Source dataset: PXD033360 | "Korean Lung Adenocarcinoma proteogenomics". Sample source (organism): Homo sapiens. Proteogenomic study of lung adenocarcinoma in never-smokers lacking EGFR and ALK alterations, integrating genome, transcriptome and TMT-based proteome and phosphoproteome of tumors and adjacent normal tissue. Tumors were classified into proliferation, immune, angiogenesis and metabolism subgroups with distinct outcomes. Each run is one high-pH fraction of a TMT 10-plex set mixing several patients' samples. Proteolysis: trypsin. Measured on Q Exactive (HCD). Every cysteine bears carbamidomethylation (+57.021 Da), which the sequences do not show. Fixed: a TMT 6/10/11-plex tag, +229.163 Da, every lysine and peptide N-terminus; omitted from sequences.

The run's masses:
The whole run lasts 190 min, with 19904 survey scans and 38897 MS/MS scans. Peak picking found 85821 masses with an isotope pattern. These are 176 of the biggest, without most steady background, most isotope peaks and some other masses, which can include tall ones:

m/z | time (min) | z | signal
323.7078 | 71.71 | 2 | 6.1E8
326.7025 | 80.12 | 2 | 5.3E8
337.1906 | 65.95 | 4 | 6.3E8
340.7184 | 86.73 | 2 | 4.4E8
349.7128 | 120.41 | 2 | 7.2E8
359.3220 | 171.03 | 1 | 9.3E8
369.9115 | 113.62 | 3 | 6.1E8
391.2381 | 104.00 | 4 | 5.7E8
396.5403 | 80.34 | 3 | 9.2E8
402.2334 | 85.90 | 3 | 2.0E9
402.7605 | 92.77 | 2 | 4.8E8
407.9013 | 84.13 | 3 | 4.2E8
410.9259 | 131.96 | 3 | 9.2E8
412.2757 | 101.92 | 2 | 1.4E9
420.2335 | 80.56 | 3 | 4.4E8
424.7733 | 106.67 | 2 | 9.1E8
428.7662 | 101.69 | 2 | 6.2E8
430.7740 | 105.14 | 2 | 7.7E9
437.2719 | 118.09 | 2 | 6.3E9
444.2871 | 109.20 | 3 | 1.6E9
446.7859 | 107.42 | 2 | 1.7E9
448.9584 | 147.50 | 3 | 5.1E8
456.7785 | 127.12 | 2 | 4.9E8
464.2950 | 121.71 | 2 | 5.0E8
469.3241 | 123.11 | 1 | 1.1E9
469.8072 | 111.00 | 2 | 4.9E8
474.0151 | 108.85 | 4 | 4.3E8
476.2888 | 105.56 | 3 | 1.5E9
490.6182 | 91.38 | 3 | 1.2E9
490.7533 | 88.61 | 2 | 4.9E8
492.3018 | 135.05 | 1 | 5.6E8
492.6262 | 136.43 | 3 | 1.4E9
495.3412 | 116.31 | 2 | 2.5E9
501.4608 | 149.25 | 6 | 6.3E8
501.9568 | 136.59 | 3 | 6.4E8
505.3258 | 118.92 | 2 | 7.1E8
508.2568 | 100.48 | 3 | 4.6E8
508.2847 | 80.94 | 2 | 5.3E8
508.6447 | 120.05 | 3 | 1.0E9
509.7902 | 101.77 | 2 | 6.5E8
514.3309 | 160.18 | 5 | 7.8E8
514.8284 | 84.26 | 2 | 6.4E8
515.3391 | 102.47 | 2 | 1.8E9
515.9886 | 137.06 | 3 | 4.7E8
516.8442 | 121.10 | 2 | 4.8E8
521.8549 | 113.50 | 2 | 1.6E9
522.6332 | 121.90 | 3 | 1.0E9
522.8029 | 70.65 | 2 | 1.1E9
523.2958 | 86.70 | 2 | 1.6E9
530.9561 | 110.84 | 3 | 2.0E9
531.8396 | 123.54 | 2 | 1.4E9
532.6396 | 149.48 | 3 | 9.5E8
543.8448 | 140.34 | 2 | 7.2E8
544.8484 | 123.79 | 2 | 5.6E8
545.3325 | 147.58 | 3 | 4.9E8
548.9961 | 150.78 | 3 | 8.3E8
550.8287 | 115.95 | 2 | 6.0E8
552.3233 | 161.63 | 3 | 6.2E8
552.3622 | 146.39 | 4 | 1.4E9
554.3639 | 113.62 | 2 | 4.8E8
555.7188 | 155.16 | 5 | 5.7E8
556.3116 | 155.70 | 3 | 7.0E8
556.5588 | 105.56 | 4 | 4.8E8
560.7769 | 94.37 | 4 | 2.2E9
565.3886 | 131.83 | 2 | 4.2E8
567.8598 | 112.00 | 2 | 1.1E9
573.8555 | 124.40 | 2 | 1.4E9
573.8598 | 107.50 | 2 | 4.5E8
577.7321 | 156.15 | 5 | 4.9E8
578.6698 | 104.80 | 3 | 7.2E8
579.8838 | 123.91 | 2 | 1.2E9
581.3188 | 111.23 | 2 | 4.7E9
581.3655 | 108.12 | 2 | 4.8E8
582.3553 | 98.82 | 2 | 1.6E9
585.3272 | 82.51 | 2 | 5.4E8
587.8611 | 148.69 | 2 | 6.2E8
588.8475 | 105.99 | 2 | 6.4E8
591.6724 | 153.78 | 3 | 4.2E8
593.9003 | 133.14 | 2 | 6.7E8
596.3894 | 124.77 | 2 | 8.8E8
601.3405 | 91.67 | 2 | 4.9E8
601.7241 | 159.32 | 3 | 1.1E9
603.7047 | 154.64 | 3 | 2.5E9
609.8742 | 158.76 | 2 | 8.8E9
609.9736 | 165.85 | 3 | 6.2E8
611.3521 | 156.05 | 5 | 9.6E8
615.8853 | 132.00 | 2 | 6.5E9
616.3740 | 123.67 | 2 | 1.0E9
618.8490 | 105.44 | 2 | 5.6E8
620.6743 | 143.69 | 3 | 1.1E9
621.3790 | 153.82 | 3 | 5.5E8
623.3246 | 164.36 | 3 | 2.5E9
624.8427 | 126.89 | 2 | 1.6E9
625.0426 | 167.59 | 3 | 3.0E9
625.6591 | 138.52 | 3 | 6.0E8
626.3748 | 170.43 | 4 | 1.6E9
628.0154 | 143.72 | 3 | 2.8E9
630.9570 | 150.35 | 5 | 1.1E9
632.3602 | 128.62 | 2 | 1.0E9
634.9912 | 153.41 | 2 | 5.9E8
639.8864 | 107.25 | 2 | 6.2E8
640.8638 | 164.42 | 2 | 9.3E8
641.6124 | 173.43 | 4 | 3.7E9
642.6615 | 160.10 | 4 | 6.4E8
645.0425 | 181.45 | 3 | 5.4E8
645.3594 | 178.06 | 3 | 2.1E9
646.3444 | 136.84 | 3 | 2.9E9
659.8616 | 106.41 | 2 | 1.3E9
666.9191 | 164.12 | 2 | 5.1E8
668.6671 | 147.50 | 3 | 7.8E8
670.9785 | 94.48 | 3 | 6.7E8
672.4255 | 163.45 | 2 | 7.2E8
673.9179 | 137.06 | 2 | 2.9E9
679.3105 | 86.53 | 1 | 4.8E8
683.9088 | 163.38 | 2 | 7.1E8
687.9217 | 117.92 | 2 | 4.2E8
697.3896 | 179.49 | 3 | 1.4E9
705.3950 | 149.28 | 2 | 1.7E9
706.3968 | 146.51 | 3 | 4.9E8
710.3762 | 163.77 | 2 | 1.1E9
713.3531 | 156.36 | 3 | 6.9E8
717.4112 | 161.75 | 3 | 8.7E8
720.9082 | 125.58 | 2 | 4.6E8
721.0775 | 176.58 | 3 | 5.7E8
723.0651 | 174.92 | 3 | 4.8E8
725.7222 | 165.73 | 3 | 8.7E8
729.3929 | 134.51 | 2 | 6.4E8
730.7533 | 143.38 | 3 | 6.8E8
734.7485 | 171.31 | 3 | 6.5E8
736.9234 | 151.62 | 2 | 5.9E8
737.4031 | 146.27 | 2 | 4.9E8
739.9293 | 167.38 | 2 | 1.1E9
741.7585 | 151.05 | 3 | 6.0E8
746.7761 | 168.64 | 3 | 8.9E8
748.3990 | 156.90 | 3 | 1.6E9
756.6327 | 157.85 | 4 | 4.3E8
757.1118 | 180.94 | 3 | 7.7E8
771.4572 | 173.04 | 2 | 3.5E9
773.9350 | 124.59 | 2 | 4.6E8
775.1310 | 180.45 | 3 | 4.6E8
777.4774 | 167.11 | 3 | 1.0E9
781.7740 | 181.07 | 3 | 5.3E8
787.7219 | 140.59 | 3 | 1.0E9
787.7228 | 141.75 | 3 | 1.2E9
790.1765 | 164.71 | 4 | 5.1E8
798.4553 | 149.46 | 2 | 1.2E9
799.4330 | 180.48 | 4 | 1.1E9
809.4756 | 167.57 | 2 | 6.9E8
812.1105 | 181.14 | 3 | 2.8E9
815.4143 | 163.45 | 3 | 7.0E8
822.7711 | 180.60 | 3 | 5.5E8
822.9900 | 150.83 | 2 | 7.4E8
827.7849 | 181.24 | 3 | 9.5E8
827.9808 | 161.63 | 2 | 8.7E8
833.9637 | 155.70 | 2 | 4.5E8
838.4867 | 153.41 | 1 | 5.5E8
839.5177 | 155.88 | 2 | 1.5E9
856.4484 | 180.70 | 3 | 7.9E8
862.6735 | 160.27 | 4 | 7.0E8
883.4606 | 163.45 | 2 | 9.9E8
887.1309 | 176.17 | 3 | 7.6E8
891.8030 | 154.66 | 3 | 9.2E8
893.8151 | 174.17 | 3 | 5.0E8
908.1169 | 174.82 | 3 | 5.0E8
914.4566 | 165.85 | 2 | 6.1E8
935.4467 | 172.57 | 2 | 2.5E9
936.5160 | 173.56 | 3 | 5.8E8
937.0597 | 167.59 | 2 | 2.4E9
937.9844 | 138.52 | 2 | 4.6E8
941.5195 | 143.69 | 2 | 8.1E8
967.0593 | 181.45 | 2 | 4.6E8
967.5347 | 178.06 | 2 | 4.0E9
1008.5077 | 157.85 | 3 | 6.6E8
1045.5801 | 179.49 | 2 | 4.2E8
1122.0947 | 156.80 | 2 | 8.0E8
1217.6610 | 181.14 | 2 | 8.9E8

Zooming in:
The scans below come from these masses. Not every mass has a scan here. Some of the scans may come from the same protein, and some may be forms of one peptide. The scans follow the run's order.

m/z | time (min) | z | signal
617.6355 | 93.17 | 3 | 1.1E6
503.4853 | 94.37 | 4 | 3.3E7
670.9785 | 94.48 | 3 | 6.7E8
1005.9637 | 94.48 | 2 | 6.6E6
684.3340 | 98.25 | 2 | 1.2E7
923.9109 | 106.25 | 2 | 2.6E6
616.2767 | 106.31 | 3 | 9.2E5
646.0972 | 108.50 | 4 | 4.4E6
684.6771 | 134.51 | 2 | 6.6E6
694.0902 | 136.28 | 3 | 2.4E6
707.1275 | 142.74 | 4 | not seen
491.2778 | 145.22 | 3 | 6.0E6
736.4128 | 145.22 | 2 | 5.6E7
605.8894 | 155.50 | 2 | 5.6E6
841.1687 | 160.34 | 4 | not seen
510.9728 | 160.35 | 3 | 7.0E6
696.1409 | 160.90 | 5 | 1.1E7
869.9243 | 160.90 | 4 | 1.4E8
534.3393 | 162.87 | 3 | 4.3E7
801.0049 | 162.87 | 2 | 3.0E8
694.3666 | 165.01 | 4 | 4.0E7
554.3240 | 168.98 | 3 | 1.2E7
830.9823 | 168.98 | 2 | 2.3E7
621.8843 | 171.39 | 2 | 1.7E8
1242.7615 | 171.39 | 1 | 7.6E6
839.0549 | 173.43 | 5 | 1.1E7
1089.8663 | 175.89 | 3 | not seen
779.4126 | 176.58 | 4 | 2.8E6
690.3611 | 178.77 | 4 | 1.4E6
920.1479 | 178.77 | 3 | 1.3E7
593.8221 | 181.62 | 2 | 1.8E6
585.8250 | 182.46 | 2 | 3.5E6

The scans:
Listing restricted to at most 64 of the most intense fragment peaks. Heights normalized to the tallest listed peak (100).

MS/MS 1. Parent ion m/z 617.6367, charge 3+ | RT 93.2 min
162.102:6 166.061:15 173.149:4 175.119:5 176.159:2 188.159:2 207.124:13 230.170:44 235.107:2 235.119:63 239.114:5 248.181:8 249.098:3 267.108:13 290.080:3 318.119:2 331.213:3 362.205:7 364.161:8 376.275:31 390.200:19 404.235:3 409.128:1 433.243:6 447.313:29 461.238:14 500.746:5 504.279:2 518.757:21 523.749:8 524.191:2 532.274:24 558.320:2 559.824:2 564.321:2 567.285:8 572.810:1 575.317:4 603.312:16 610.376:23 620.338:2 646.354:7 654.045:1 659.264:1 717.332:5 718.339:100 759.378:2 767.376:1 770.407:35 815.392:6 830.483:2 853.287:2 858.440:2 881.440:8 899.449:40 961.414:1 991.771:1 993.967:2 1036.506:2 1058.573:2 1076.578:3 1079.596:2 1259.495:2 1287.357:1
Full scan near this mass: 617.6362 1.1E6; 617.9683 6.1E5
Fragment annotation:
y1 +K	376.275
y2 +A	447.313
y3 +Y	610.376
y4 +C	770.407
y5 +E	899.449
y6 +H	1036.506
y6++	518.757
y7++ +P	567.285
b1 +C	390.200
b2 +A	461.238
b3 +A	532.274
b4 +A	603.312
b5 +D	718.339
b6 +P	815.392
y5-H2O	881.440
a1	362.205
a2	433.243
a3	504.279
a4	575.317
int(PH-CO)	207.124
int(YA)	235.107
int(PH)	235.119
int(HE-CO)	239.114
int(HE-H2O)	249.098
int(HE)	267.108
int(EC)	290.080
int(PHE)	364.161
int(PHEC)	524.191
intact tag	230.170
Likeliest peptide: CAAADPHECYAK (secure, 99%)

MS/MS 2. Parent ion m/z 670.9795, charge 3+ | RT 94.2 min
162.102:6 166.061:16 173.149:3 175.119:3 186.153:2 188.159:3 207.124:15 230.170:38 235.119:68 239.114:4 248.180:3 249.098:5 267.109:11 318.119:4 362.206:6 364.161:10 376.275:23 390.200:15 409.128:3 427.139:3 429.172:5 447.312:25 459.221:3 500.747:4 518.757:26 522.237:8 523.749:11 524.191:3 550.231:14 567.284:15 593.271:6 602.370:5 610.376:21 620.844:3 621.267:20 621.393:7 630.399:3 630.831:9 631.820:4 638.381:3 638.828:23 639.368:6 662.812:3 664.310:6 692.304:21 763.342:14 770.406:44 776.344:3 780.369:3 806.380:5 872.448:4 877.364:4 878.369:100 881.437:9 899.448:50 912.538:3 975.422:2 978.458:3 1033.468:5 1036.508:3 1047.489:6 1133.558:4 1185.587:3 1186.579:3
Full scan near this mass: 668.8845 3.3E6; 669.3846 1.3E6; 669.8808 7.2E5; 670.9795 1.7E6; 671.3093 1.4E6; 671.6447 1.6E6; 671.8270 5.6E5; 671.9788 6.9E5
Compared with scan 1, the neutral mass is about 160.03 Da heavier. Shared peaks include scan 1's y1, y2, y3, y4, y5, y6, y6++ and y7++. Moved by the same mass: scan 1's b2 to 621.267 (b3 here), b3 to 692.304 (b4 here), b4 to 763.342 (b5 here), b5 to 878.369 (b6 here), b6 to 975.422 (b7 here).
Fragment annotation:
y1 +K	376.275
y2 +A	447.312
y3 +Y	610.376
y4 +C	770.406
y5 +E	899.448
y6 +H	1036.508
y6++	518.757
y7 +P	1133.558
y7++	567.284
b1 +C	390.200
b2 +C	550.231
b3 +A	621.267
b4 +A	692.304
b5 +A	763.342
b6 +D	878.369
b7 +P	975.422
y5-H2O	881.437
a1	362.206
a2	522.237
a3	593.271
a4	664.310
int(PH-CO)	207.124
int(PH)	235.119
int(HE-CO)	239.114
int(HE-H2O)	249.098
int(HE)	267.109
int(PHE)	364.161
int(HEC-H2O)	409.128
int(HEC)	427.139
int(PHEC)	524.191
intact tag	230.170
Likeliest peptide: CCAAADPHECYAK (secure, 99%)

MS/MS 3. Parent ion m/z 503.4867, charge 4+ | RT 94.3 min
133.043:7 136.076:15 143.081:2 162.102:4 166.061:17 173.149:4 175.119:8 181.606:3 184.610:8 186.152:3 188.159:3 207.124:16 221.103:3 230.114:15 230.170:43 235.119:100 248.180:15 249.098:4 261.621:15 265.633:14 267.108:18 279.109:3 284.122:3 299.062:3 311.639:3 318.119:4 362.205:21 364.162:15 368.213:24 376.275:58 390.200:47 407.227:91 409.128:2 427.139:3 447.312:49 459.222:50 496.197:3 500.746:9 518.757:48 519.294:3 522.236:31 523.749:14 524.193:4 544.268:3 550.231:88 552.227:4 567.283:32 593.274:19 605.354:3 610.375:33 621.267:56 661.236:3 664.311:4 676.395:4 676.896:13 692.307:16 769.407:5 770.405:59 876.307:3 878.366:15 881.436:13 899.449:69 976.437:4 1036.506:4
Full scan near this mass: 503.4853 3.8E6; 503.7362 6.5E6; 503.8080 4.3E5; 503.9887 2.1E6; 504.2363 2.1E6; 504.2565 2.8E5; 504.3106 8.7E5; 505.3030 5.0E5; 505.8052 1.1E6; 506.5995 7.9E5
The same neutral mass as scan 2, at another charge and at about the same time. Recurring here: scan 2's y1, y2, y3, y4, y5, y6, y6++ and y7++.
Fragment annotation:
y1 +K	376.275
y2 +A	447.312
y3 +Y	610.375
y4 +C	770.405
y5 +E	899.449
y6 +H	1036.506
y6++	518.757
y7++ +P	567.283
b1 +C	390.200
b2 +C	550.231
b3 +A	621.267
b4 +A	692.307
b6 +AD	878.366
y5-H2O	881.436
a1	362.205
a2	522.236
a3	593.274
a4	664.311
int(AA)	143.081
int(PH-CO)	207.124
int(PH)	235.119
int(HE-H2O)	249.098
int(HE)	267.108
int(ADP)	284.122
int(PHE)	364.162
int(HEC-H2O)	409.128
int(HEC)	427.139
int(PHEC)	524.193
immonium C(cam)	133.043
immonium Y	136.076
intact tag	230.170
Likeliest peptide: CCAAADPHECYAK (secure, 99%)

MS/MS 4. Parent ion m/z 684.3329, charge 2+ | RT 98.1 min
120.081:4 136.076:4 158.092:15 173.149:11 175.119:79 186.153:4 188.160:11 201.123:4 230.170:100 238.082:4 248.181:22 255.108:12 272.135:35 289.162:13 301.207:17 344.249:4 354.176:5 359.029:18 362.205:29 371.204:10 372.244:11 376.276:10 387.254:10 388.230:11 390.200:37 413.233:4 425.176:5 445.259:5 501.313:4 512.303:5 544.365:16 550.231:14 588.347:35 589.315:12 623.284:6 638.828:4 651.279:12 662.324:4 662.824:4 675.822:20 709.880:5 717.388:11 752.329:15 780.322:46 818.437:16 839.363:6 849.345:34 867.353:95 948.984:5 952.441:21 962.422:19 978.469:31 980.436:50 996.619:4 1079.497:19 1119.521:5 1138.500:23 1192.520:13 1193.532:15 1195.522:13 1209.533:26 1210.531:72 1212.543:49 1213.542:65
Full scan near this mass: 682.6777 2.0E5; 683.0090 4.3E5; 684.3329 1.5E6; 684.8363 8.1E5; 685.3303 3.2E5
Fragment annotation:
y1 +R	175.119
y2 +N	289.162
y3 +V	388.230
y4 +L	501.313
y5 +S	588.347
y6 +E	717.388
y7 +T	818.437
y8 +C	978.469
b1 +C	390.200
b2 +C	550.231
b3 +T	651.279
b4 +E	780.322
b5 +S	867.353
b6 +L	980.436
b7 +V	1079.497
y1-NH3	158.092
y2-NH3	272.135
y3-NH3	371.204
b5-H2O	849.345
b6-H2O	962.422
a1	362.205
a3	623.284
a4	752.329
a5	839.363
a6	952.441
precursor-NH3++	675.822
int(SL)	201.123
intact tag	230.170
Likeliest peptide: CCTESLVNR (secure, 99%)

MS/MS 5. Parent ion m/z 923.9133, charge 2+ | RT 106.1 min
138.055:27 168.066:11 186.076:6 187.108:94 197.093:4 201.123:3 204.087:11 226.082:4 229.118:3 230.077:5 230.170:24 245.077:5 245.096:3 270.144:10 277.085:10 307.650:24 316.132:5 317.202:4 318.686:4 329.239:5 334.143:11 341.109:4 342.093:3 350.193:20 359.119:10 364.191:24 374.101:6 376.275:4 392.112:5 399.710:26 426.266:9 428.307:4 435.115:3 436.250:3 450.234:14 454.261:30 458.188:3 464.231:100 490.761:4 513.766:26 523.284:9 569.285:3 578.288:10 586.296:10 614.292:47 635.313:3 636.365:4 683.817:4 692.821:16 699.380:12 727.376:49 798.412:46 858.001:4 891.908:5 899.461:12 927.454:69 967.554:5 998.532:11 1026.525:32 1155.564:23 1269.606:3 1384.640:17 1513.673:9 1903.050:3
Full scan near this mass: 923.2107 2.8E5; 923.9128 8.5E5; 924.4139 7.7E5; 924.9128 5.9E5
Fragment annotation:
y2 +PA	187.108
y3 +M[Oxidation]	334.143
b1 +S	317.202
b2 +H	454.261
b3 +C	614.292
b4 +I	727.376
b5 +A	798.412
b6 +E	927.454
b7 +V	1026.525
b7++	513.766
b8 +E	1155.564
b8++	578.288
b9 +N	1269.606
b9++	635.313
b10 +D	1384.640
b10++	692.821
b11 +E	1513.673
y3-CH4SO	270.144
y3-H2O	316.132
b2-H2O	436.250
b8-H2O++	569.285
b10-H2O++	683.817
a2	426.266
a3	586.296
a4	699.380
a6	899.461
a7	998.532
precursor-CH4SO++	891.908
int(EV-CO)	201.123
int(EV)	229.118
int(ND)	230.077
int(DE)	245.077
int(M[Oxidation]P)	245.096
int(EM[Oxidation])	277.085
int(END-H2O)	341.109
int(END)	359.119
int(DEM[Oxidation]-H2O)	374.101
int(DEM[Oxidation])	392.112
int(VEND)	458.188
intact tag	230.170
Likeliest peptide: SHCIAEVENDEM[Oxidation]PA (secure, 99%)

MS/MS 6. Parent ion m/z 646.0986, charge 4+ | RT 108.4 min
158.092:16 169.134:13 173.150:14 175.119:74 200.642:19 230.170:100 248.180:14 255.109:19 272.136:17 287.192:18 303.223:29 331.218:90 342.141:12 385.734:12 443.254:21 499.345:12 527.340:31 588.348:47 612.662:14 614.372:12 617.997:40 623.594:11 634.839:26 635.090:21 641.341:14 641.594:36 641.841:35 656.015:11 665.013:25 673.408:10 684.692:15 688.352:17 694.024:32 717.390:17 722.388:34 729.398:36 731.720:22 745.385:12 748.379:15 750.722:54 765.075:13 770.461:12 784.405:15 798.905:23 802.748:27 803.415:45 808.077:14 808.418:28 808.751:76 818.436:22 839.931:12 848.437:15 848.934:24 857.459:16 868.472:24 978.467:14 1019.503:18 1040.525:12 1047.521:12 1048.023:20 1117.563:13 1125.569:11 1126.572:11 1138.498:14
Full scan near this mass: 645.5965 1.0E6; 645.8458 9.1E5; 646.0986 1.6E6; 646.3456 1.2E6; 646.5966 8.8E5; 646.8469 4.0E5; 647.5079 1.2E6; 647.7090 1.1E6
Fragment annotation:
y1 +R	175.119
y5	588.348
y6 +E	717.390
y7 +T	818.436
y8 +C	978.467
y9 +C	1138.498
y10++ +K	748.379
y11++ +T	798.905
y12++ +V	848.437
y13+++ +R	617.997
y17+++	750.722
b1 +T	331.218
b3 +PV	527.340
b4 +S	614.372
b5 +D	729.398
b6++ +R	443.254
b13+++	665.013
b14++ +S	1040.525
b14+++	694.024
b15+++ +L	731.720
b17+++ +VN	802.748
y1-NH3	158.092
y2-NH3	272.136
y12-NH3++	839.931
b6-NH3	868.472
a1	303.223
a3	499.345
precursor-H2O++++	641.341
precursor-NH3++++	641.594
intact tag	230.170
precursor-NH3++++ M+1	641.841
y12++ M+1	848.934
Likeliest peptide: TPVSDRVTKCCTESLVNR at M+1 (secure, 99%)

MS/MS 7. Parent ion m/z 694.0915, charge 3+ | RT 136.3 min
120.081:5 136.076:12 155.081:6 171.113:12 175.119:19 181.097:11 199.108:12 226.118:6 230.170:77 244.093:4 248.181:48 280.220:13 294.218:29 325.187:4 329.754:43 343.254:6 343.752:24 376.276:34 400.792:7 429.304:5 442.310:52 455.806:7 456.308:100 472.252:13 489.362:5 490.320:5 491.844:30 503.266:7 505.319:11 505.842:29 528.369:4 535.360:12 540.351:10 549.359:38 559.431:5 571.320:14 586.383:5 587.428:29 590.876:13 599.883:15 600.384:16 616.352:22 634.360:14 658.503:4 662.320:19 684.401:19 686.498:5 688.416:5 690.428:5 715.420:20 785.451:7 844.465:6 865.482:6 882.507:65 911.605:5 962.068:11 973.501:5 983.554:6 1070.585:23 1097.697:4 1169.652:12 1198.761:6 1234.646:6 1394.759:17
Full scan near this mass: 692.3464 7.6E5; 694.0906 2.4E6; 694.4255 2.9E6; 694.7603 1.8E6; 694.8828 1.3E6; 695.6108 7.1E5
Fragment annotation:
y1 +R	175.119
y4 +EVS[Dehydrated]	472.252
y5 +V	571.320
y6 +L	684.401
y7 +T	785.451
y8 +P	882.507
y9 +T	983.554
y10 +S	1070.585
y11 +V	1169.652
y13 +PQ	1394.759
b1 +K	587.428
b1++	294.218
b2 +V	686.498
b2++	343.752
b4 +PQ	911.605
b4++	456.308
b5++ +V	505.842
b6++ +S	549.359
b7 +T	1198.761
b7++	599.883
y8-NH3	865.482
b6-H2O++	540.351
b7-H2O++	590.876
a1	559.431
a2	658.503
precursor-NH3+++	688.416
int(TP-CO)	171.113
int(TP-H2O)	181.097
int(TP)	199.108
int(PQ)	226.118
int(VPQ)	325.187
intact tag	230.170
b7++ M+1	600.384
Likeliest peptide: KVPQVSTPTLVEVS[Dehydrated]R (uncertain, 60%); alternatively KVPQVSTPTLVE[Dehydrated]VSR (outside chance, 30%)
Positional isomers that this scan does not fully resolve.

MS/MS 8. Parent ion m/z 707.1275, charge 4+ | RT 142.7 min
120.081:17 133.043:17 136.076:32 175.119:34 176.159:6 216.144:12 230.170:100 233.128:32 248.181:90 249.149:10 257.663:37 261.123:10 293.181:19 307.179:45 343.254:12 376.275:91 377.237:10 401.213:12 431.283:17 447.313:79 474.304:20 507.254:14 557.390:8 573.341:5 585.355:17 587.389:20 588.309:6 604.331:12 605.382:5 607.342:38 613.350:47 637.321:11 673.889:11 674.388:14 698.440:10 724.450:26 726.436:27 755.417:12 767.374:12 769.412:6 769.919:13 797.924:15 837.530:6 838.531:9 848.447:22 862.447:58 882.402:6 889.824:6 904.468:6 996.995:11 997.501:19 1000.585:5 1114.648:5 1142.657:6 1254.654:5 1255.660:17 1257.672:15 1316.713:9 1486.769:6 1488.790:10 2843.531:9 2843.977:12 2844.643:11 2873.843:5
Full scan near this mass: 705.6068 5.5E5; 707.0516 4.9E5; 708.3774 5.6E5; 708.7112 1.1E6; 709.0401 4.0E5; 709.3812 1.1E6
Fragment annotation: no assignments
Likeliest peptide: unidentified

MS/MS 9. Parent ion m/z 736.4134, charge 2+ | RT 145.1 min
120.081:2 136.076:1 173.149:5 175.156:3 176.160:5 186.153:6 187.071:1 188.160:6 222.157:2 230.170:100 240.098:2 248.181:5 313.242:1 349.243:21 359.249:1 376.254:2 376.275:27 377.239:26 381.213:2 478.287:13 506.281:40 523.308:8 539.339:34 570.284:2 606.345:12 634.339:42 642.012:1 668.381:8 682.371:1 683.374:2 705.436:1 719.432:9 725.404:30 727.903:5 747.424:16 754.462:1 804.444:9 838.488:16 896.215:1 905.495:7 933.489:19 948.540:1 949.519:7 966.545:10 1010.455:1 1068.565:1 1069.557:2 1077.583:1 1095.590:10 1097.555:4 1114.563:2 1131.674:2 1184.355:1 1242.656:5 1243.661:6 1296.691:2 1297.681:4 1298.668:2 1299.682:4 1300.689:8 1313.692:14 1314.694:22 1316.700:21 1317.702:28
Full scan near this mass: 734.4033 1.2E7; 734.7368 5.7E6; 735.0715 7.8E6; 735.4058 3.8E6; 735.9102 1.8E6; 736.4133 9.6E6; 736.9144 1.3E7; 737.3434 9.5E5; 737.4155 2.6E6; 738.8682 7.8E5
Fragment annotation:
y1 +K	376.275
y2 +Y	539.339
y3 +E	668.381
y4 +G	725.404
y5 +L	838.488
y6 +Q	966.545
y7 +E	1095.590
b1 +F	377.239
b2 +E	506.281
b3 +Q	634.339
b4 +L	747.424
b5 +G	804.444
b6 +E	933.489
y1-NH3	359.249
y6-H2O	948.540
y6-NH3	949.519
y7-H2O	1077.583
a1	349.243
a2	478.287
a3	606.345
a4	719.432
a6	905.495
precursor-NH3++	727.903
int(GE)	187.071
immonium F	120.081
immonium Y	136.076
intact tag	230.170
Likeliest peptide: FEQLGEYK (secure, 99%)

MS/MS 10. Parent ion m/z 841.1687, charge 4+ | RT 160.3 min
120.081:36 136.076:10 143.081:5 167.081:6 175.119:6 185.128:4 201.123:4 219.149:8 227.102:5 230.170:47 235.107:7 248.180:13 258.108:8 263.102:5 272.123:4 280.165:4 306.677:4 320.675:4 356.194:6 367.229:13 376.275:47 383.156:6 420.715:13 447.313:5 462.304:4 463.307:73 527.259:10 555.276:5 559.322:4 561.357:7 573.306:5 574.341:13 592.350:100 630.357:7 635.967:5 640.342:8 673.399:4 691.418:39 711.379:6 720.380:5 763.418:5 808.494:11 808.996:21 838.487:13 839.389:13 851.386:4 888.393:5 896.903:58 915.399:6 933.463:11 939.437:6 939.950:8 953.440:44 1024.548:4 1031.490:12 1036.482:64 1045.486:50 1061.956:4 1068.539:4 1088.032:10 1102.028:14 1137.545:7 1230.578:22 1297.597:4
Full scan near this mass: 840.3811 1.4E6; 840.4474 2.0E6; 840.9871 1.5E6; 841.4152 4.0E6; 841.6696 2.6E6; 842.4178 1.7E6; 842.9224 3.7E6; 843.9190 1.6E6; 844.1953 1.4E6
Fragment annotation:
y1 +K	376.275
y2 +S	463.307
y3 +E	592.350
y4 +V	691.418
y5 +F	838.487
y7 +AD	1024.548
b1 +H	367.229
b2 +C	527.259
b3 +I	640.342
b3++	320.675
b4 +A	711.379
b4++	356.194
b5++ +E	420.715
b7 +VE	1068.539
b9 +ND	1297.597
y3-H2O	574.341
int(AA)	143.081
int(IA)	185.128
int(SL)	201.123
int(DF-CO)	235.107
int(AAD)	258.108
int(DF)	263.102
int(PSLAAD)	555.276
immonium F	120.081
intact tag	230.170
Likeliest peptide: HCIAEVENDEM[Oxidation]PADLPSLAADFVESK (favoured, 70%); alternatively HCIAEVENDEMPADLP[Oxidation]SLAADFVESK (outside chance, 10%); alternatively HCIAEVENDEMP[Oxidation]ADLPSLAADFVESK (outside chance, 10%)
Positional isomers that this scan does not fully resolve.

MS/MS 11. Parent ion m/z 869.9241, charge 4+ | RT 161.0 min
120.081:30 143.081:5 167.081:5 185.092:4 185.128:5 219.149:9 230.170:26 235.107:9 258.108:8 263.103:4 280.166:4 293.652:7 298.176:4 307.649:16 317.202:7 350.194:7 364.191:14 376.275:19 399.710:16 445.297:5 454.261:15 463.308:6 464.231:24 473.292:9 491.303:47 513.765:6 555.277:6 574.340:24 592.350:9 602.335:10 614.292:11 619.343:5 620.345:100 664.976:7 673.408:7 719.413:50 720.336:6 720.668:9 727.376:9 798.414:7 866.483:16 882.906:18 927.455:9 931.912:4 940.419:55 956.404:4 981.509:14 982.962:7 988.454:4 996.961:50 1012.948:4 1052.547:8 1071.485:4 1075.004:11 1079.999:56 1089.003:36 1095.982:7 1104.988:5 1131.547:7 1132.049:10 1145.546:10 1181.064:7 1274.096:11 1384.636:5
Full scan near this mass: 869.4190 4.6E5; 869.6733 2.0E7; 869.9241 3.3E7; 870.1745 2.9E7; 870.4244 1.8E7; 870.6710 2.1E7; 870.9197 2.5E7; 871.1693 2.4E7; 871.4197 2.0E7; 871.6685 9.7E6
Relative to scan 5, this peptide measures about 1629.86 Da heavier. The peaks in common include that scan's b1, b2, b3, b4, b5, b6, b7++ and b10.
Fragment annotation:
y1 +K	376.275
y2 +S[Formyl]	491.303
y3 +E	620.345
y4 +V	719.413
y5 +F	866.483
y6 +D	981.509
y7 +A	1052.547
b1 +S	317.202
b2 +H	454.261
b3 +C	614.292
b3++	307.649
b4 +I	727.376
b4++	364.191
b5 +A	798.414
b5++	399.710
b6 +E	927.455
b6++	464.231
b7++ +V	513.765
b10 +END	1384.636
y2-H2O	473.292
y3-H2O	602.335
int(AA)	143.081
int(PS-H2O)	167.081
int(PS)	185.092
int(IA)	185.128
int(DF-CO)	235.107
int(AAD)	258.108
int(DF)	263.103
int(LPS-H2O)	280.166
int(LPS)	298.176
int(PSLAAD)	555.277
immonium F	120.081
intact tag	230.170
Likeliest peptide: SHCIAEVENDEM[Oxidation]PADLPSLAADFVES[Formyl]K (favoured, 70%); alternatively SHCIAEVENDEMP[Oxidation]ADLPSLAADFVES[Formyl]K (outside chance, 10%); alternatively SHCIAEVENDEMPADLP[Oxidation]SLAADFVES[Formyl]K (outside chance, 10%)
Positional isomers that this scan does not fully resolve.

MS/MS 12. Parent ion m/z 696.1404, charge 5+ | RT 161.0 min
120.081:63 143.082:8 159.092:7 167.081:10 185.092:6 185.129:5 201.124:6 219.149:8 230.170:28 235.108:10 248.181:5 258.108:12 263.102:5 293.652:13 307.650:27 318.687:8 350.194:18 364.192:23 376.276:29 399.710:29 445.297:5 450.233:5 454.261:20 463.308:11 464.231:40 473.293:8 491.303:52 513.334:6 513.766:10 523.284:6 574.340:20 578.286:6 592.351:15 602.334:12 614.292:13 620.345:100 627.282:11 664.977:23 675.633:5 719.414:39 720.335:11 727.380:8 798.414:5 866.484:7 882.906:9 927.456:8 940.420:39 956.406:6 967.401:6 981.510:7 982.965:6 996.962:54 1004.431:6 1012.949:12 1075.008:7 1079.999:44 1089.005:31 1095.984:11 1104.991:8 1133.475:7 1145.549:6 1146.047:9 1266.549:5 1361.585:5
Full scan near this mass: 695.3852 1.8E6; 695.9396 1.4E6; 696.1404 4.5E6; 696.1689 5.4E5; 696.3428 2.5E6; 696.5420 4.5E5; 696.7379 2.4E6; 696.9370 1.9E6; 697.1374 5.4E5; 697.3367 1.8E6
Compared with scan 5, the neutral mass is about 1629.85 Da heavier. Recurring here: that scan's b2, b3, b4, b5, b6, b7++ and b8++.
Fragment annotation:
y1 +K	376.276
y2 +S[Formyl]	491.303
y3 +E	620.345
y4 +V	719.414
y5 +F	866.484
y6 +D	981.510
b2 +SH	454.261
b3 +C	614.292
b3++	307.650
b4 +I	727.380
b4++	364.192
b5 +A	798.414
b5++	399.710
b6 +E	927.456
b6++	464.231
b7++ +V	513.766
b8++ +E	578.286
y2-H2O	473.293
y3-H2O	602.334
int(AA)	143.082
int(PS-H2O)	167.081
int(PS)	185.092
int(IA)	185.129
int(SL)	201.124
int(DF-CO)	235.108
int(AAD)	258.108
int(DF)	263.102
immonium F	120.081
intact tag	230.170
Likeliest peptide: SHCIAEVENDEM[Oxidation]PADLPSLAADFVES[Formyl]K (favoured, 65%); alternatively SHCIAEVENDEMP[Oxidation]ADLPSLAADFVES[Formyl]K (outside chance, 10%); alternatively SHCIAEVENDEMPADLP[Oxidation]SLAADFVES[Formyl]K (outside chance, 10%)
Positional isomers that this scan does not fully resolve.

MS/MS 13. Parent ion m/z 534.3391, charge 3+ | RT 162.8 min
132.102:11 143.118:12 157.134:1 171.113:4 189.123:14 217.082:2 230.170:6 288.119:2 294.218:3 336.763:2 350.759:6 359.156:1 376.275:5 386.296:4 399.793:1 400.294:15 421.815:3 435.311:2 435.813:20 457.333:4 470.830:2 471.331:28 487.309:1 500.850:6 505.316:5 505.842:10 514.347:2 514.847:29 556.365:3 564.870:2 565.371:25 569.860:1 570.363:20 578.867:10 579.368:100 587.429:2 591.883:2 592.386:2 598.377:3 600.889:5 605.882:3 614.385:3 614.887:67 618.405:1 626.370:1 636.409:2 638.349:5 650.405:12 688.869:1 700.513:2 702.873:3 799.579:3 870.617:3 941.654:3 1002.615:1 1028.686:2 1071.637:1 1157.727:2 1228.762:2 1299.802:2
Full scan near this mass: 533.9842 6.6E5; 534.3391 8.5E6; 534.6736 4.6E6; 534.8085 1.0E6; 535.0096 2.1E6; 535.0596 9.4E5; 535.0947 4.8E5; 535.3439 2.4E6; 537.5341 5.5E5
Fragment annotation:
y1 +L	132.102
y2 +G	189.123
b1 +K	587.429
b1++	294.218
b2 +L	700.513
b2++	350.759
b3 +V	799.579
b3++	400.294
b4 +A	870.617
b4++	435.813
b5 +A	941.654
b5++	471.331
b6 +S	1028.686
b6++	514.847
b7 +Q[Deamidated]	1157.727
b7++	579.368
b8 +A	1228.762
b8++	614.887
b9 +A	1299.802
b9++	650.405
y2-H2O	171.113
b6-H2O++	505.842
b7-H2O++	570.363
b8-H2O++	605.882
int(SQ[Deamidated])	217.082
int(ASQ[Deamidated])	288.119
int(AASQ[Deamidated])	359.156
intact tag	230.170
Likeliest peptide: KLVAASQ[Deamidated]AALGL (secure, 99%)

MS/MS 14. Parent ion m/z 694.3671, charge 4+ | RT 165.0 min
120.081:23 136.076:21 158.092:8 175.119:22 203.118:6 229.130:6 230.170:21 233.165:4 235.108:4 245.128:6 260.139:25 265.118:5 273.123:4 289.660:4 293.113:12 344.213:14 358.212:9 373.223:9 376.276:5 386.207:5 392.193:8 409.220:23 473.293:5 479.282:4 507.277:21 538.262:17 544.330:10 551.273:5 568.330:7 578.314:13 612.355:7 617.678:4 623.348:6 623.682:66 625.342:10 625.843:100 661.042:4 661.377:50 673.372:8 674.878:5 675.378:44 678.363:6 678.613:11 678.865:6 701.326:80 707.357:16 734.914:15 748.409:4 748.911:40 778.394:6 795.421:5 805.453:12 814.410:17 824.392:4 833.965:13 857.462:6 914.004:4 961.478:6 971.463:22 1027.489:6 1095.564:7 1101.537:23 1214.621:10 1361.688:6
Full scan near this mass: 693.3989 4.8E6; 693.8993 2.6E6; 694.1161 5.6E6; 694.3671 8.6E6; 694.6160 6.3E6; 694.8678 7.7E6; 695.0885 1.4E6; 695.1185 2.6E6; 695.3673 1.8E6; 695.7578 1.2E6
Fragment annotation:
y1 +R	175.119
y3 +YA	409.220
y4 +E	538.262
y5 +Y	701.326
y6 +L	814.410
y7 +F	961.478
b1 +N	344.213
b2 +Y	507.277
b3 +A	578.314
b4 +E	707.357
b5 +A	778.394
b6++ +K	568.330
b7++ +D	625.843
b8++ +V	675.378
b9++ +F	748.911
b10++ +L	805.453
b11++ +G	833.965
y1-NH3	158.092
y2-NH3	229.130
y3-NH3	392.193
y9-CH4SO	1101.537
y10-CH4SO	1214.621
y11-CH4SO	1361.688
a2	479.282
precursor-CH4SO++++	678.363
int(YA)	235.108
int(YE-CO)	265.118
int(YE)	293.113
int(KD)	473.293
int(AKD)	544.330
int(EAKD)	673.372
immonium F	120.081
immonium Y	136.076
intact tag	230.170
precursor-CH4SO++++ M+1	678.613
precursor-CH4SO++++ M+2	678.865
Likeliest peptide: NYAEAKDVFLGM[Oxidation]FLYEYAR (probable, 90%)

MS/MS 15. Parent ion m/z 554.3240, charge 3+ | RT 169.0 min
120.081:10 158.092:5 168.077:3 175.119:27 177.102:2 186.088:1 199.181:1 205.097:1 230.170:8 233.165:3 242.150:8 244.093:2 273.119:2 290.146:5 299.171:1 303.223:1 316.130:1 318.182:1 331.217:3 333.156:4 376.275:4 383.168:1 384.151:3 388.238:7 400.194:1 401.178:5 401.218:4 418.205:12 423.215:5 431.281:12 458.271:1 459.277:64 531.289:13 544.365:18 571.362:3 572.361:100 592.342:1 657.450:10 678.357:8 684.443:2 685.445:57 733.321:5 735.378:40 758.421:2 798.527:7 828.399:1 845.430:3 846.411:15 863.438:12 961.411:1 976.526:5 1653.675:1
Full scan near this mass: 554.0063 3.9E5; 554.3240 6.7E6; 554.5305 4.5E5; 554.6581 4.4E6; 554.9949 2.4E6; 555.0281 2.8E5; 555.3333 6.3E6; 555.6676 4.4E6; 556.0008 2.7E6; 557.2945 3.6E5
Fragment annotation:
y1 +R	175.119
y2 +D	290.146
y3 +Q	418.205
y4 +I	531.289
y5 +F	678.357
y6 +G	735.378
y7 +Q	863.438
y8 +L	976.526
b1 +T	331.217
b2 +G	388.238
b3 +A	459.277
b4 +L	572.361
b5 +L	685.445
b6 +L	798.527
y1-NH3	158.092
y2-NH3	273.119
y3-H2O	400.194
y3-NH3	401.178
y7-H2O	845.430
y7-NH3	846.411
y7-H2O++	423.215
a1	303.223
a3	431.281
a4	544.365
a5	657.450
int(GF-CO)	177.102
int(QG)	186.088
int(GF)	205.097
int(LQ)	242.150
int(QD)	244.093
int(LQG)	299.171
int(GFI)	318.182
int(QGF)	333.156
immonium F	120.081
intact tag	230.170
Likeliest peptide: TGALLLQGFIQDR (secure, 99%)

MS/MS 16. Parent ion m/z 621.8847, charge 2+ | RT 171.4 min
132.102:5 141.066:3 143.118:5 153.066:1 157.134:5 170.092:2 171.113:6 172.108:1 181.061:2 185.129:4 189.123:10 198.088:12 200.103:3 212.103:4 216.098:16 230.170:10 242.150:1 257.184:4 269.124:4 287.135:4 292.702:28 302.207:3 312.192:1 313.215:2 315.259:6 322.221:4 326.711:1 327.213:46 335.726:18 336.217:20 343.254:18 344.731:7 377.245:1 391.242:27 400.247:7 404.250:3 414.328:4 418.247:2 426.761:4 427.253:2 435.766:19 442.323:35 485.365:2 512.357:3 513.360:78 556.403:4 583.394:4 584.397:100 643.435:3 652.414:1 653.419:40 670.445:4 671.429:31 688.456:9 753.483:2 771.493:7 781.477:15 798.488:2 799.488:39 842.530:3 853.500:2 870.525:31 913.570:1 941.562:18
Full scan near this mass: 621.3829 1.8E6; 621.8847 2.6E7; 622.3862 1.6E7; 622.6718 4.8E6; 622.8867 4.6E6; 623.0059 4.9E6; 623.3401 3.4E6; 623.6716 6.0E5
Against scan 13, this peptide measures about 358.24 Da lighter. The peaks in common include that scan's y1 and y2. Shifted by that mass: scan 13's b7 to 799.488 (b6 here), b8 to 870.525 (b7 here), b9 to 941.562 (b8 here).
Fragment annotation:
y1 +L	132.102
y2 +G	189.123
y3 +L	302.207
b1 +L	343.254
b2 +V	442.323
b3 +A	513.360
b4 +A	584.397
b5 +S	671.429
b6 +Q	799.488
b7 +A	870.525
b8 +A	941.562
y2-H2O	171.113
b5-H2O	653.419
b6-H2O	781.477
b7-NH3	853.500
a1	315.259
a2	414.328
a3	485.365
a4	556.403
a5	643.435
a6	771.493
a7	842.530
a8	913.570
int(AL-CO)	157.134
int(QA-CO)	172.108
int(AL)	185.129
int(SQ-H2O)	198.088
int(QA)	200.103
int(SQ)	216.098
int(VAA)	242.150
int(ASQ-H2O)	269.124
int(ASQ)	287.135
intact tag	230.170
Likeliest peptide: LVAASQAALGL (secure, 99%)

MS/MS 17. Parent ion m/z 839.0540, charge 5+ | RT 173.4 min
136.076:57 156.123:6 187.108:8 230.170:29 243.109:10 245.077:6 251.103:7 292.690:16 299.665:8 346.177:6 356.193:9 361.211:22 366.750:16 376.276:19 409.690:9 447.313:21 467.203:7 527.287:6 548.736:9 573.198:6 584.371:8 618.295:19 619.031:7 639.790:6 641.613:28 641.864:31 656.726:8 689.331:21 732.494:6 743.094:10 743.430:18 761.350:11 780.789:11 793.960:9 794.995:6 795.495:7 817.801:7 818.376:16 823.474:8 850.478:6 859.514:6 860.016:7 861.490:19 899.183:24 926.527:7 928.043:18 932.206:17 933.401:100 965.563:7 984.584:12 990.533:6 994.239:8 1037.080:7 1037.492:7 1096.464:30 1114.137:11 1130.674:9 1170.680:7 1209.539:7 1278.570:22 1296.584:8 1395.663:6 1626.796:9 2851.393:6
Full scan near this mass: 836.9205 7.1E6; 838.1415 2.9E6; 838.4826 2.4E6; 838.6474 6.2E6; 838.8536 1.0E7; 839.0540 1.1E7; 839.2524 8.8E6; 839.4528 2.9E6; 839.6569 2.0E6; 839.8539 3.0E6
Fragment annotation:
y1 +K	376.276
y4 +RVT	732.494
y4++	366.750
y8	1130.674
y10++ +KT	794.995
y11++ +E	859.514
y12++ +H	928.043
y12+++	619.031
y13++ +L	984.584
y13+++	656.726
y15++ +CV	1114.137
y15+++	743.094
y16++ +L	1170.680
y16+++	780.789
y17+++ +Q	823.474
y18+++ +N	861.490
y19+++ +L	899.183
y20+++ +V	932.206
y22+++ +SV	994.239
b1 +M	361.211
b3 +PC	618.295
b4 +A	689.331
b5 +E	818.376
b6 +D	933.401
b7 +Y	1096.464
b8 +L	1209.539
b9 +S	1296.584
b9-H2O	1278.570
int(SV)	187.108
int(NQ)	243.109
int(ED)	245.077
int(LNQ)	356.193
int(PCAED)	573.198
immonium Y	136.076
intact tag	230.170
y15+++ M+1	743.430
y10++ M+1	795.495
y11++ M+1	860.016
Likeliest peptide: MPCAEDYLSVVLNQLCVLHEKTPVSDRVTK at M+2 (favoured, 80%); alternatively MPCAEDYLSVVLN[Deamidated]QLCVLHEKTPVSDRVTK at M+1 (outside chance, 15%)
Deamidation and a 13C precursor both add about 1 Da.

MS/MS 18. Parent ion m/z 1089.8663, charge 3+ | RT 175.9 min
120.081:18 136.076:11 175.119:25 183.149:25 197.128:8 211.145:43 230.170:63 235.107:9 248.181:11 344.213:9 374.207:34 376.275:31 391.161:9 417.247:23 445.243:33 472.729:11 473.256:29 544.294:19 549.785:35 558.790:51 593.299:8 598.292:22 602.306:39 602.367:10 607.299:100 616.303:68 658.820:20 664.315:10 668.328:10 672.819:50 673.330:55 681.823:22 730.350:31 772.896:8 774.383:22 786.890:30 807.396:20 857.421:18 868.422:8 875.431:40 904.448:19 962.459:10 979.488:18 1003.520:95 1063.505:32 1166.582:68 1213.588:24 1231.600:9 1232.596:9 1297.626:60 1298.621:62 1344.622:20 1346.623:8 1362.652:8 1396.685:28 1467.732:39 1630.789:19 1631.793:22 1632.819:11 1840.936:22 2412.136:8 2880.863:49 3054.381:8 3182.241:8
Fragment annotation:
y1 +R	175.119
y3 +LE	417.247
y6 +FNE	807.396
y8 +PV	1003.520
y9 +Y	1166.582
y10 +M	1297.626
y11 +V	1396.685
y12 +A	1467.732
y13 +Y	1630.789
y15 +PL	1840.936
b1 +N	344.213
b2 +E	473.256
b3 +A	544.294
b4 +E	673.330
b5 +T	774.383
b6 +T	875.431
b7 +S	962.459
b6-H2O	857.421
b10-CH4SO	1231.600
int(PLY)	374.207
int(FNE)	391.161
int(PLYA)	445.243
immonium F	120.081
immonium Y	136.076
intact tag	230.170
b10-CH4SO M+1	1232.596
y10 M+1	1298.621
y13 M+1	1631.793
Likeliest peptide: NEAETTSM[Oxidation]VSMPLYAVMYPVFNELER at M+1 (favoured, 70%); alternatively NEAETTSMVSM[Oxidation]PLYAVMYPVFNELER at M+1 (outside chance, 20%)
Positional isomers that this scan does not fully resolve.

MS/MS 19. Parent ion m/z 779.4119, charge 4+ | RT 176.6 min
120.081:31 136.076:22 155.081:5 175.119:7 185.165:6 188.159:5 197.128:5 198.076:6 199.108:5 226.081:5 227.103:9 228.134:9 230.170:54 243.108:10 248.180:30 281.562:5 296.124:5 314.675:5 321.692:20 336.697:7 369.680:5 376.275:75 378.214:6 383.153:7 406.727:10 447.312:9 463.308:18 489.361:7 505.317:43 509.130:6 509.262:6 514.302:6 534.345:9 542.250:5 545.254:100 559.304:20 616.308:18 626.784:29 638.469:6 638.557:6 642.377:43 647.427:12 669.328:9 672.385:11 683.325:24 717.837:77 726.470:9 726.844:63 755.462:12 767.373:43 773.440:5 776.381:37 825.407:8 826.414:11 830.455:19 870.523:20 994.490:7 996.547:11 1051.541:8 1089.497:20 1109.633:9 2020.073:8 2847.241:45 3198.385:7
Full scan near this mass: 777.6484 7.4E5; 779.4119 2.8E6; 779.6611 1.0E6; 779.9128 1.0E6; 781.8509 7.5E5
Fragment annotation: no assignments
Likeliest peptide: unassigned

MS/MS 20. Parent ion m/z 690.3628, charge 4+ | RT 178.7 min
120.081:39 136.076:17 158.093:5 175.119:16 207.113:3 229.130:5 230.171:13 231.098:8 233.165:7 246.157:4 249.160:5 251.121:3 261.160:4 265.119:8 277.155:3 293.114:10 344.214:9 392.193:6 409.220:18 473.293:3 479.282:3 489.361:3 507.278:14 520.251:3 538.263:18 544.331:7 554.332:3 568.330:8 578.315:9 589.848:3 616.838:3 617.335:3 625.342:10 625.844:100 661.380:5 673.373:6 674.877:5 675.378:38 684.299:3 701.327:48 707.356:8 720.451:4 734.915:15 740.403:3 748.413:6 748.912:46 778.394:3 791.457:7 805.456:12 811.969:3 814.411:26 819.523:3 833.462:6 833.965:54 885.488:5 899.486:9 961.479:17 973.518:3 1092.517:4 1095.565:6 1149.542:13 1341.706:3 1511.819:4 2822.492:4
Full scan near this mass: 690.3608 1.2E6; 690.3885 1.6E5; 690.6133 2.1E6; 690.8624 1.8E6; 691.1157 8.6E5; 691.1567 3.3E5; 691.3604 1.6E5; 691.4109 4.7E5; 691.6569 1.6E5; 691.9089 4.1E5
Compared with scan 14, the neutral mass is about 16.02 Da lighter. Shared peaks include scan 14's b10++, b11++, y1, y3, y4, y5, y6 and y7.
Fragment annotation:
y1 +R	175.119
y2 +A	246.157
y3 +Y	409.220
y4 +E	538.263
y5 +Y	701.327
y6 +L	814.411
y7 +F	961.479
y8 +M	1092.517
y9 +G	1149.542
b1 +N	344.214
b2 +Y	507.278
b3 +A	578.315
b4 +E	707.356
b5 +A	778.394
b6++ +K	568.330
b7++ +D	625.844
b8++ +V	675.378
b9++ +F	748.912
b10++ +L	805.456
b11++ +G	833.965
b12++ +M	899.486
y1-NH3	158.093
y2-NH3	229.130
y3-NH3	392.193
y4-H2O	520.251
y5-NH3	684.299
b7-H2O++	616.838
b7-NH3++	617.335
b9-NH3++	740.403
a2	479.282
int(FL-CO)	233.165
int(LY-CO)	249.160
int(FL)	261.160
int(YE-CO)	265.119
int(LY)	277.155
int(YE)	293.114
int(KD)	473.293
int(AKD)	544.331
int(EAKD)	673.373
immonium F	120.081
immonium Y	136.076
intact tag	230.171
Likeliest peptide: NYAEAKDVFLGMFLYEYAR (secure, 99%)

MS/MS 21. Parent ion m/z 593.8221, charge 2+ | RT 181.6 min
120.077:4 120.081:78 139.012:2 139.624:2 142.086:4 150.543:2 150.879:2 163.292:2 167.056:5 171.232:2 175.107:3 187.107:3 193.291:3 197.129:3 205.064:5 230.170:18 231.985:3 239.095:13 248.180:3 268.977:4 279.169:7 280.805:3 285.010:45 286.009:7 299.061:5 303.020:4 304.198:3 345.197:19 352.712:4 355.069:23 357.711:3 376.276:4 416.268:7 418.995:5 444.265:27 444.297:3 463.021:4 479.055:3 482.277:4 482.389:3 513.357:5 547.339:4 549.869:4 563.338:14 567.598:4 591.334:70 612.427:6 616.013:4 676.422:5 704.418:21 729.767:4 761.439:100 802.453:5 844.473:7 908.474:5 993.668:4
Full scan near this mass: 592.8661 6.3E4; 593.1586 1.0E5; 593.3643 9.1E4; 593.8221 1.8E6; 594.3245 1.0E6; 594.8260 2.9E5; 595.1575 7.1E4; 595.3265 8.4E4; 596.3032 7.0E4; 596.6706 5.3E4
Fragment annotation:
y2 +FL	279.169
b1 +D	345.197
b2 +V	444.265
b3 +F	591.334
b4 +L	704.418
b5 +G	761.439
b6 +M[Oxidation]	908.474
b6-CH4SO	844.473
a2	416.268
a3	563.338
a4	676.422
int(GM[Oxidation])	205.064
immonium F	120.081
intact tag	230.170
Likeliest peptide: DVFLGM[Oxidation]FL (secure, 99%)

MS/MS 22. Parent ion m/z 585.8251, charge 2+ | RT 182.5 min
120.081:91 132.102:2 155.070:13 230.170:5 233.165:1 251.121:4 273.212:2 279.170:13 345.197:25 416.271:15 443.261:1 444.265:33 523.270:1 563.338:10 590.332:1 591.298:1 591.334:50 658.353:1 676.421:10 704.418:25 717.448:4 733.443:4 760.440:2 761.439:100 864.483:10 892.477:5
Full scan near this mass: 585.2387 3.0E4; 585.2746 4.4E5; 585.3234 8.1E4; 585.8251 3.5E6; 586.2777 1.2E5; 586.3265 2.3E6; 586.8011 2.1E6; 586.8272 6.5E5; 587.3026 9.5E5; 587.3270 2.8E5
Relative to scan 21, this peptide measures about 15.99 Da lighter. Recurring here: that scan's b1, b2, b3, b4, b5 and y2. Moved by the same mass: that scan's b6 to 892.477.
Fragment annotation:
y1 +L	132.102
y2 +F	279.170
b1 +D	345.197
b2 +V	444.265
b3 +F	591.334
b4 +L	704.418
b5 +G	761.439
b6 +M	892.477
a2	416.271
a3	563.338
a4	676.421
a5	733.443
a6	864.483
immonium F	120.081
intact tag	230.170
Likeliest peptide: DVFLGMFL (secure, 99%)

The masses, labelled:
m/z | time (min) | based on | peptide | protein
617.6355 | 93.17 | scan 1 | CAAADPHECYAK | ALB
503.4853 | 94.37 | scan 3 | CCAAADPHECYAK | ALB
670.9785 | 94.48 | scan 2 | CCAAADPHECYAK | ALB
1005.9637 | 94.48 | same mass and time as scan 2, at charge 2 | CCAAADPHECYAK | ALB
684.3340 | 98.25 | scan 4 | CCTESLVNR | ALB
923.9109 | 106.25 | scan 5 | SHCIAEVENDEM[Oxidation]PA | ALB
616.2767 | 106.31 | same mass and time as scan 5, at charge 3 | SHCIAEVENDEM[Oxidation]PA | ALB
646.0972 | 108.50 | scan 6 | TPVSDRVTKCCTESLVNR at M+1 | ALB
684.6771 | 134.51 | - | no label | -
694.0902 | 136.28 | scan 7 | KVPQVSTPTLVEVS[Dehydrated]R (site uncertain) | ALB
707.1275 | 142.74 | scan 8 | no label | -
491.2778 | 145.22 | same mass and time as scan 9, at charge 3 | FEQLGEYK | ALB
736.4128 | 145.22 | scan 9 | FEQLGEYK | ALB
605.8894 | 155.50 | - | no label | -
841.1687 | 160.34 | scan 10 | HCIAEVENDEM[Oxidation]PADLPSLAADFVESK (site uncertain) | ALB
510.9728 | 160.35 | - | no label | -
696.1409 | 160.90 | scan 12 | SHCIAEVENDEM[Oxidation]PADLPSLAADFVES[Formyl]K (site uncertain) | ALB
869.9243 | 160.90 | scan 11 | SHCIAEVENDEM[Oxidation]PADLPSLAADFVES[Formyl]K (site uncertain) | ALB
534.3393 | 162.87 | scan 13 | KLVAASQ[Deamidated]AALGL | ALB
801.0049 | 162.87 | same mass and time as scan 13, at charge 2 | KLVAASQ[Deamidated]AALGL | ALB
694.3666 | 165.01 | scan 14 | NYAEAKDVFLGM[Oxidation]FLYEYAR | ALB
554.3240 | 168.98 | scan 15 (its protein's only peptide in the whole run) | TGALLLQGFIQDR | BAX (rests on one peptide)
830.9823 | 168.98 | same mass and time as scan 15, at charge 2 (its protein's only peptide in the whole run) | TGALLLQGFIQDR | BAX (rests on one peptide)
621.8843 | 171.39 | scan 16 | LVAASQAALGL | ALB
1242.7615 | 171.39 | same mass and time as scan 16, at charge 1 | LVAASQAALGL | ALB
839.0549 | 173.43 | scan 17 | MPCAEDYLSVVLNQLCVLHEKTPVSDRVTK at M+2 (uncertain) | ALB
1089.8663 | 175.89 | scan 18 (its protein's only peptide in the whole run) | NEAETTSM[Oxidation]VSMPLYAVMYPVFNELER at M+1 (site uncertain) | PDCD10 (rests on one peptide)
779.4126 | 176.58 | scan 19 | no label | -
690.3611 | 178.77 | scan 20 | NYAEAKDVFLGMFLYEYAR | ALB
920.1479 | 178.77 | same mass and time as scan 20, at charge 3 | NYAEAKDVFLGMFLYEYAR | ALB
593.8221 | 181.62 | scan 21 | DVFLGM[Oxidation]FL | ALB
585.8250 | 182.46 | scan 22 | DVFLGMFL | ALB

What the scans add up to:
- Scans 1, 2, 3, 4, 5, 6, 7, 9, 10, 11, 12, 13, 14, 16, 17, 20, 21 and 22: 14 peptides of Albumin (ALB, P02768). These scans cover residues 311-337, 342-360, 384-396, 419-426, 438-452, 470-508 and 598-609 of its 609 residues.